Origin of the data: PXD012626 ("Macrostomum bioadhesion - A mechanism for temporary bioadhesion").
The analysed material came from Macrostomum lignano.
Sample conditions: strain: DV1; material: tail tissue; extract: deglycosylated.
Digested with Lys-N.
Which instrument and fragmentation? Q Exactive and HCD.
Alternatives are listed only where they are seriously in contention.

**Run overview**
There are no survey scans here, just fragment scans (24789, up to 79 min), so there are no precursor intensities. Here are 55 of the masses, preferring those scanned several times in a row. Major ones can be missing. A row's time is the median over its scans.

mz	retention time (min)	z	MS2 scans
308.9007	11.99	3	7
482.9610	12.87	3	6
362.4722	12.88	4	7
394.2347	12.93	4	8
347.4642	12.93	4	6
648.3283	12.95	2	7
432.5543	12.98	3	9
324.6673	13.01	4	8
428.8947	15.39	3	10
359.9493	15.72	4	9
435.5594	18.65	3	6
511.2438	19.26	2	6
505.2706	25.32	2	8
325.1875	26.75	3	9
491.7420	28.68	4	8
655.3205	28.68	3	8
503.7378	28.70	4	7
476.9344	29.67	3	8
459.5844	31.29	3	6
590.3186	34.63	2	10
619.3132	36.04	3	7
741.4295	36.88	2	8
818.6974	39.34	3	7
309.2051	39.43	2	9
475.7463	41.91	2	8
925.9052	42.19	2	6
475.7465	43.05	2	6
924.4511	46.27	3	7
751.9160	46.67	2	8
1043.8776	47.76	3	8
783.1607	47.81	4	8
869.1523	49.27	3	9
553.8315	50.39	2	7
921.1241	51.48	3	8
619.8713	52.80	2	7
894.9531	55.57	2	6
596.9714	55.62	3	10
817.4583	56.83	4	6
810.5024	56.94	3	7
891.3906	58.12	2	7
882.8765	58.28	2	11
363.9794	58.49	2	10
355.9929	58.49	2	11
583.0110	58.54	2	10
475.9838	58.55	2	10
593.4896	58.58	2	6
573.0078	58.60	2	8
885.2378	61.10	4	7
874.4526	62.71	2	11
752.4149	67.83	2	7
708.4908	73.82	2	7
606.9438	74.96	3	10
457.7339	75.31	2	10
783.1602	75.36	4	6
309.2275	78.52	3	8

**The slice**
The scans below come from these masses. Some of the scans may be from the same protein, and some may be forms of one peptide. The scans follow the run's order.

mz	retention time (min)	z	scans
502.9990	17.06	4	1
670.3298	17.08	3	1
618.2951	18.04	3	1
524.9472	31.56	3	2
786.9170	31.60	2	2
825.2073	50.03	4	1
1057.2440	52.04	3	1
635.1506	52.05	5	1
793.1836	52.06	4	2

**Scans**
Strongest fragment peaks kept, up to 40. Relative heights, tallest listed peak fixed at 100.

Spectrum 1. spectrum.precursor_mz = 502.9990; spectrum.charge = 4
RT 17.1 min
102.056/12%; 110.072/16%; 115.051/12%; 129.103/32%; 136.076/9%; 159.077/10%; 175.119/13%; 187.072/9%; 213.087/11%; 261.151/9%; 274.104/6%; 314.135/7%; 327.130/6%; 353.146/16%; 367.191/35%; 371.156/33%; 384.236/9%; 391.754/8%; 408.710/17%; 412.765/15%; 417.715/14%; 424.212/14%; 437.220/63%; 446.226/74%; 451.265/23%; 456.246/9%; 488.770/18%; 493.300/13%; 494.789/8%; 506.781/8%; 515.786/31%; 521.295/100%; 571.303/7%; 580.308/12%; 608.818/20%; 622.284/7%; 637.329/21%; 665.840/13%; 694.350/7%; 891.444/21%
Peak assignments: 515.786 = y8^2+; 451.265 = y7^2+; 637.329 = y11^2+; 608.818 = y10^2+; 665.840 = y12^2+; 175.119 = y1; 580.308 = y9^2+; 102.056 = imm. E; 136.076 = imm. Y; 506.781 = y8-18^2+; 694.350 = y13^2+; 622.284 = b6; 571.303 = y9-18^2+; 274.104 = internal ESG
Rank 1: KYESGGGGGGEEAEEIKRR, 90%
From: Paramyosin (A0A1I8JI03)

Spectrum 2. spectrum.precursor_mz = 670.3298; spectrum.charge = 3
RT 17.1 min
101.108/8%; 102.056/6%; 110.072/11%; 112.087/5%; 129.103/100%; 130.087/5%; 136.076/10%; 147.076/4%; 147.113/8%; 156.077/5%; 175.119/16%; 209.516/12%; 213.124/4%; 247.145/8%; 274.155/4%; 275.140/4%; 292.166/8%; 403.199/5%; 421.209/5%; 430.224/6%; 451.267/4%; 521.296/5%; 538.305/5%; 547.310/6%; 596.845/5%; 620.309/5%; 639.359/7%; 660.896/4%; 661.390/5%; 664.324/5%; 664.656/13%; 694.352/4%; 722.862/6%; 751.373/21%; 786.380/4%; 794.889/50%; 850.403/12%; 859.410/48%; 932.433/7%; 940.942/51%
Same neutral mass as scan 1, in a different charge state and at about the same time. The peaks in common include that scan's y1, y7^2+ and y13^2+.
Peak assignments: 940.942 = y18^2+; 794.889 = y16^2+; 859.410 = y17^2+; 751.373 = y15^2+; 175.119 = y1; 664.656 = prec-17^3+; 850.403 = y17-18^2+; 136.076 = imm. Y; 101.108 = a1; 292.166 = b2; 932.433 = y18-17^2+; 722.862 = y14^2+; 102.056 = imm. E; 403.199 = b3-18; 421.209 = b3; 664.324 = prec-18^3+; 112.087 = imm. R-17; 451.267 = y7^2+; 275.140 = b2-17; 786.380 = y16-17^2+; 694.352 = y13^2+; 274.155 = b2-18
Rank 1: KYESGGGGGGEEAEEIKRR, 90%
From: Paramyosin (A0A1I8JI03)

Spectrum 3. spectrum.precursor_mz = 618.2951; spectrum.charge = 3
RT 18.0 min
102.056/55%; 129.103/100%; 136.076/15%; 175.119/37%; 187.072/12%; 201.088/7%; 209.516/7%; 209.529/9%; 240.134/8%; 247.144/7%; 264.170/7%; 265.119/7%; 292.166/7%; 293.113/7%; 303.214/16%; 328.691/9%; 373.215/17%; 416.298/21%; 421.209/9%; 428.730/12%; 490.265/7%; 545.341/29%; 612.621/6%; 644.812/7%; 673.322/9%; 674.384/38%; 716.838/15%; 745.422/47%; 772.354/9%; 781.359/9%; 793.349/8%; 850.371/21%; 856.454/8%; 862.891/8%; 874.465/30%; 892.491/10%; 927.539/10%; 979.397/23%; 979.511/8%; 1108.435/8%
Compared with scan 2, the neutral mass is about 156.10 Da lighter. The peaks in common include that scan's b2, b3 and y1. Moved by the same mass, divided by the ion's charge: that scan's y7^2+ to 373.215 (y6^2+ here), y14^2+ to 644.812 (y13^2+ here), y15^2+ to 673.322 (y14^2+ here), y16^2+ to 716.838 (y15^2+ here), y17^2+ to 781.359 (y16^2+ here).
Peak assignments: 102.056 = imm. E; 745.422 = y6; 674.384 = y5; 175.119 = y1; 874.465 = y7; 545.341 = y4; 850.371 = b10; 416.298 = y3; 373.215 = y6^2+; 303.214 = y2; 716.838 = y15^2+; 136.076 = imm. Y; 428.730 = y7-18^2+; 187.072 = internal GE; 772.354 = y16-18^2+; 328.691 = y5-18^2+; 673.322 = y14^2+; 781.359 = y16^2+; 421.209 = b3; 862.891 = y17^2+; 793.349 = b9; 856.454 = y7-18; 292.166 = b2; 293.113 = internal YE; 264.170 = a2; 265.119 = internal YE-28; 644.812 = y13^2+; 201.088 = internal EA; 612.621 = prec-17^3+
Rank 1: KYESGGGGGGEEAEEIKR, 99%
From: Paramyosin (A0A1I8JI03)

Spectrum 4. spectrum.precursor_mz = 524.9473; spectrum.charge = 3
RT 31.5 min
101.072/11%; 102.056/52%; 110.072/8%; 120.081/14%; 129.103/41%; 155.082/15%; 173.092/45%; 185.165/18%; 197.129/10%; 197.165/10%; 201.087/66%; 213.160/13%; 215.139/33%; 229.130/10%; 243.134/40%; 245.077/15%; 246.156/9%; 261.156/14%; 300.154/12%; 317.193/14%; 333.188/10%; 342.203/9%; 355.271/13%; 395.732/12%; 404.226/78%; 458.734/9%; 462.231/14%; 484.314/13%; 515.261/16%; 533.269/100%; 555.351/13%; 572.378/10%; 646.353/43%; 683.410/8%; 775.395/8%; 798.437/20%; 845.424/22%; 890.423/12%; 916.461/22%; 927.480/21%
Peak assignments: 533.269 = y5; 404.226 = y4; 201.087 = internal EA; 102.056 = imm. E; 173.092 = internal EA-28; 646.353 = y6; 243.134 = internal LE; 215.139 = internal LE-28; 927.480 = b8; 798.437 = b7; 515.261 = y5-18; 245.077 = internal DE; 317.193 = y3; 484.314 = b4; 555.351 = b5; 355.271 = b3; 890.423 = y8; 101.072 = imm. Q; 229.130 = y2-17; 246.156 = y2; 683.410 = b6; 775.395 = y7
Rank 1: KLLEAQDELESARA, 99%
From: Paramyosin (A0A1I8JI03)

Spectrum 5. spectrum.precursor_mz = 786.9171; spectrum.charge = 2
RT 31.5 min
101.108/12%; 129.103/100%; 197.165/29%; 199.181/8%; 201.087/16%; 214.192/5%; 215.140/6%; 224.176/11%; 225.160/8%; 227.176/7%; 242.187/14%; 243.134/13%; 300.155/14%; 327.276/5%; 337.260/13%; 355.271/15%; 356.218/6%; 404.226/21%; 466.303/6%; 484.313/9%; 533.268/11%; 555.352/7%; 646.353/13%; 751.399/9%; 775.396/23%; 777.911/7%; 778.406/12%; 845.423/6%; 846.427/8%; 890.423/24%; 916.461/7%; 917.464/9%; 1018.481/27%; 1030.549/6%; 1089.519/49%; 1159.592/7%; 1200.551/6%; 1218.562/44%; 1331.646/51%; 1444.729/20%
The same neutral mass as scan 4, at another charge and at about the same time. Recurring here: that scan's b3, b4, b5, y4, y5, y6, y7 and y8.
Peak assignments: 1331.646 = y12; 1089.519 = y10; 1218.562 = y11; 1018.481 = y9; 890.423 = y8; 775.396 = y7; 404.226 = y4; 1444.729 = y13; 201.087 = internal EA; 355.271 = b3; 242.187 = b2; 243.134 = internal LE; 646.353 = y6; 337.260 = b3-18; 778.406 = prec-17^2+; 101.108 = a1; 533.268 = y5; 224.176 = b2-18; 484.313 = b4; 225.160 = b2-17; 199.181 = internal LL-28; 777.911 = prec-18^2+; 227.176 = internal LL; 555.352 = b5; 1200.551 = y11-18; 466.303 = b4-18; 356.218 = internal LLE; 215.140 = internal LE-28; 214.192 = a2; 327.276 = a3
Rank 1: KLLEAQDELESARA, 99%
From: Paramyosin (A0A1I8JI03)

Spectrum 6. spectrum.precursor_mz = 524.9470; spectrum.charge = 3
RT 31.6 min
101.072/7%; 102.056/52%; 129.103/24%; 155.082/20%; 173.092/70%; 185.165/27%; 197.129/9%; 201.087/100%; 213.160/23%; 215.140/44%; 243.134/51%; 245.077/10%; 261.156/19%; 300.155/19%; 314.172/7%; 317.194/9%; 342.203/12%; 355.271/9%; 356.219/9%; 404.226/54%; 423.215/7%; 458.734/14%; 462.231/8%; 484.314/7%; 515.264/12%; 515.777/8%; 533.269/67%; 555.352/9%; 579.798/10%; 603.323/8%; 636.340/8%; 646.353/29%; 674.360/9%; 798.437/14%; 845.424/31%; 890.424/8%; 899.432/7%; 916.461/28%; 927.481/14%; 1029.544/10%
The same neutral mass as scan 5, in a different charge state and at about the same time. The peaks in common include that scan's b3, b4, b5, y4, y5, y6 and y8.
Peak assignments: 533.269 = y5; 404.226 = y4; 102.056 = imm. E; 646.353 = y6; 798.437 = b7; 927.481 = b8; 355.271 = b3; 317.194 = y3; 356.219 = internal LLE; 555.352 = b5; 890.424 = y8; 484.314 = b4; 314.172 = internal LEA; 101.072 = imm. Q
Rank 1: KLLEAQDELESARA, 99%
From: Paramyosin (A0A1I8JI03)

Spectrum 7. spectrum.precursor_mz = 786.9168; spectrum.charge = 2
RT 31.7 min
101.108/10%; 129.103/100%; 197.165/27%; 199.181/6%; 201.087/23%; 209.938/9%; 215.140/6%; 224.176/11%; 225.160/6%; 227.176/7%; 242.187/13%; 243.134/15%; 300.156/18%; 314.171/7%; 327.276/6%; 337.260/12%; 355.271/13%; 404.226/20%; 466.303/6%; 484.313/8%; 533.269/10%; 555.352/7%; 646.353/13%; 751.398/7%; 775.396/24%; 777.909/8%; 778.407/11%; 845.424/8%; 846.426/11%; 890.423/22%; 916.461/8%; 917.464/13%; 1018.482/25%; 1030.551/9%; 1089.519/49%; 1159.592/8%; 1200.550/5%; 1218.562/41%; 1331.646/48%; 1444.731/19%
Same neutral mass as scan 6, at another charge and at about the same time. The peaks in common include that scan's b3, b4, b5, y4, y5, y6 and y8.
Peak assignments: 1089.519 = y10; 1331.646 = y12; 1218.562 = y11; 1018.482 = y9; 775.396 = y7; 201.087 = internal EA; 890.423 = y8; 404.226 = y4; 1444.731 = y13; 243.134 = internal LE; 355.271 = b3; 646.353 = y6; 242.187 = b2; 337.260 = b3-18; 224.176 = b2-18; 778.407 = prec-17^2+; 101.108 = a1; 533.269 = y5; 484.313 = b4; 777.909 = prec-18^2+; 555.352 = b5; 314.171 = internal LEA; 227.176 = internal LL; 199.181 = internal LL-28; 466.303 = b4-18; 215.140 = internal LE-28; 225.160 = b2-17; 327.276 = a3; 1200.550 = y11-18
Rank 1: KLLEAQDELESARA, 99%
From: Paramyosin (A0A1I8JI03)

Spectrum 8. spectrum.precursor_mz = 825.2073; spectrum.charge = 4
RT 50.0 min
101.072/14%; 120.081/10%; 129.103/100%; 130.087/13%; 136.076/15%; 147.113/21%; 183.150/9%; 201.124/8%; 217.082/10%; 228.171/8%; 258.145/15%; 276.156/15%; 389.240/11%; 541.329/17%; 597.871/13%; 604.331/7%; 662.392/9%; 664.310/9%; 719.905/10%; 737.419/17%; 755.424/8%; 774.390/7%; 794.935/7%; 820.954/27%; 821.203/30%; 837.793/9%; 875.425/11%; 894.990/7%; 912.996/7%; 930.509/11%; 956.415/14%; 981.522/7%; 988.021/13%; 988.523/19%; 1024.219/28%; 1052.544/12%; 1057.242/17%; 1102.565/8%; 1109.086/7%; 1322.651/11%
Peak assignments: 129.103 = y1-18; 821.203 = prec-17^4+ 13C; 1024.219 = y27^3+; 820.954 = prec-17^4+; 147.113 = y1; 988.523 = y18^2+ 13C; 1057.242 = y28^3+; 737.419 = y13^2+; 541.329 = b9^2+; 258.145 = y2-18; 276.156 = y2; 101.072 = imm. Q; 130.087 = y1-17; 597.871 = b10^2+; 988.021 = y18^2+; 1052.544 = y19^2+; 930.509 = y17^2+; 389.240 = y3; 719.905 = b12^2+; 662.392 = b11^2+; 228.171 = b2; 755.424 = b13^2+; 201.124 = internal TV; 894.990 = y16^2+; 604.331 = y5; 912.996 = b16^2+; 1109.086 = y20^2+; 794.935 = y14^2+; 981.522 = y26^3+
Rank 1: KVKQRLQAELEDATVDLERSTVLASQLEK, 99%
From: Paramyosin (A0A1I8JI03)

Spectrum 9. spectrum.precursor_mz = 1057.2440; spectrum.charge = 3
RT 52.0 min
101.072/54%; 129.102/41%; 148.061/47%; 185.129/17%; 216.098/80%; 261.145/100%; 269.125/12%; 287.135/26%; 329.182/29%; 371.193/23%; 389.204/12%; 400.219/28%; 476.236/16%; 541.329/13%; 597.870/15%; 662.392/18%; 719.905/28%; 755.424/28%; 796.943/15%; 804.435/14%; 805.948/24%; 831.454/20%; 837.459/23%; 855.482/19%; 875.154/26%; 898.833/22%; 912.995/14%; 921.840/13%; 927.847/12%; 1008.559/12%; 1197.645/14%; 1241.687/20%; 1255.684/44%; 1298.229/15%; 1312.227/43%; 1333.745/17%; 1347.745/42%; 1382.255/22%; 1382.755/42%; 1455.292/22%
Relative to scan 8, this peptide measures about 128.09 Da lighter. The peaks in common include scan 8's b9^2+, b10^2+, b11^2+, b12^2+, b13^2+ and b16^2+. Moved by the same mass: that scan's y2 to 148.061 (y1 here), y3 to 261.145 (y2 here), y5 to 476.236 (y4 here).
Peak assignments: 261.145 = y2; 216.098 = internal SQ; 101.072 = imm. Q; 148.061 = y1; 1255.684 = b22^2+; 1312.227 = b23^2+; 1347.745 = b24^2+; 1382.755 = b25-17^2+; 329.182 = internal SQL; 400.219 = internal LASQ; 755.424 = b13^2+; 719.905 = b12^2+; 287.135 = internal ASQ; 805.948 = b14^2+; 371.193 = y3-18; 1455.292 = b26^2+; 1382.255 = b25-18^2+; 855.482 = b15^2+; 662.392 = b11^2+; 185.129 = internal LA; 476.236 = y4; 796.943 = b14-18^2+; 597.870 = b10^2+; 912.995 = b16^2+; 1197.645 = b21-17^2+; 541.329 = b9^2+; 389.204 = y3; 269.125 = internal ASQ-18
Rank 1: KVKQRLQAELEDATVDLERSTVLASQLE, 99%
From: Paramyosin (A0A1I8JI03)

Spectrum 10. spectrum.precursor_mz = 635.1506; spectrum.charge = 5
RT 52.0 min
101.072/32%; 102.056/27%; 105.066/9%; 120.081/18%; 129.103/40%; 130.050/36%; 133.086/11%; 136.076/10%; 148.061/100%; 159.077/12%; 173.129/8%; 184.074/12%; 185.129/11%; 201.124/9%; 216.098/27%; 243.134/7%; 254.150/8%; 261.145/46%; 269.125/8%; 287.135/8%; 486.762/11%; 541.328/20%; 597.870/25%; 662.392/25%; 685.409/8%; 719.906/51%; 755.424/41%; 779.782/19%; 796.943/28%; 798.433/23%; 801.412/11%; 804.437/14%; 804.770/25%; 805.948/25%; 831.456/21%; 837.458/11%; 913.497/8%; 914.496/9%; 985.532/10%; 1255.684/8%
Peak assignments: 148.061 = y1; 719.906 = b12^2+; 261.145 = y2; 755.424 = b13^2+; 130.050 = y1-18; 101.072 = imm. Q; 796.943 = b14-18^2+; 216.098 = internal SQ; 102.056 = imm. E; 804.770 = b21^3+ 13C; 805.948 = b14^2+; 597.870 = b10^2+; 662.392 = b11^2+; 541.328 = b9^2+; 804.437 = b21^3+; 159.077 = internal AS; 185.129 = internal LA; 837.458 = b22^3+; 201.124 = internal TV; 1255.684 = b22^2+; 173.129 = internal TV-28; 287.135 = internal ASQ; 269.125 = internal ASQ-18; 243.134 = y2-18
Rank 1: KVKQRLQAELEDATVDLERSTVLASQLE as its M+2 isotope, 90%
From: Paramyosin (A0A1I8JI03)

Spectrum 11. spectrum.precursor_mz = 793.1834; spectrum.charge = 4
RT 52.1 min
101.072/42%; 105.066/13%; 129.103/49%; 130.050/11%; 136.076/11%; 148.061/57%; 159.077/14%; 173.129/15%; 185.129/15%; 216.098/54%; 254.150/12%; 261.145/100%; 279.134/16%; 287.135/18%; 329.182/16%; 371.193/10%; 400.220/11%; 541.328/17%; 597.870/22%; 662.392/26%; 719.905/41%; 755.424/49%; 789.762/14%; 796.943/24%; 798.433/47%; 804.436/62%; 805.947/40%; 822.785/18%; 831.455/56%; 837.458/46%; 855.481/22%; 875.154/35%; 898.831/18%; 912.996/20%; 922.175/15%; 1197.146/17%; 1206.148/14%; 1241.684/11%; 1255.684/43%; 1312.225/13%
Same neutral mass as scan 9, in a different charge state and at about the same time. Shared peaks include scan 9's b13^2+, b14^2+, b15^2+, b16^2+, b22^2+, b23^2+, y1 and y2.
Peak assignments: 261.145 = y2; 804.436 = b21^3+; 148.061 = y1; 216.098 = internal SQ; 755.424 = b13^2+; 837.458 = b22^3+; 1255.684 = b22^2+; 101.072 = imm. Q; 719.905 = b12^2+; 805.947 = b14^2+; 875.154 = b23^3+; 662.392 = b11^2+; 796.943 = b14-18^2+; 855.481 = b15^2+; 597.870 = b10^2+; 912.996 = b16^2+; 287.135 = internal ASQ; 898.831 = b24^3+; 541.328 = b9^2+; 1197.146 = b21-18^2+; 329.182 = internal SQL; 185.129 = internal LA; 159.077 = internal AS; 1206.148 = b21^2+; 1312.225 = b23^2+; 130.050 = y1-18; 400.220 = internal LASQ; 371.193 = y3-18
Rank 1: KVKQRLQAELEDATVDLERSTVLASQLE, 99%
From: Paramyosin (A0A1I8JI03)

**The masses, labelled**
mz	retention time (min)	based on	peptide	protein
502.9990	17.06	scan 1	KYESGGGGGGEEAEEIKRR	Paramyosin (A0A1I8JI03)
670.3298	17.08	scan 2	KYESGGGGGGEEAEEIKRR	Paramyosin (A0A1I8JI03)
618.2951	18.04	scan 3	KYESGGGGGGEEAEEIKR	Paramyosin (A0A1I8JI03)
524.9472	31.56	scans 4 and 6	KLLEAQDELESARA	Paramyosin (A0A1I8JI03)
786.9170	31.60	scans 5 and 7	KLLEAQDELESARA	Paramyosin (A0A1I8JI03)
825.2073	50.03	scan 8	KVKQRLQAELEDATVDLERSTVLASQLEK	Paramyosin (A0A1I8JI03)
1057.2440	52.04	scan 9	KVKQRLQAELEDATVDLERSTVLASQLE	Paramyosin (A0A1I8JI03)
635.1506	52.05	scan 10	KVKQRLQAELEDATVDLERSTVLASQLE as its M+2 isotope	Paramyosin (A0A1I8JI03)
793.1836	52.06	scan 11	KVKQRLQAELEDATVDLERSTVLASQLE	Paramyosin (A0A1I8JI03)

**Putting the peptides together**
- Scans 1, 2, 3, 4, 5, 6, 7, 8, 9, 10 and 11: 5 peptides of Paramyosin (A0A1I8JI03). These scans cover residues 1400-1418, 1422-1435 and 1442-1470 of its 1988 residues.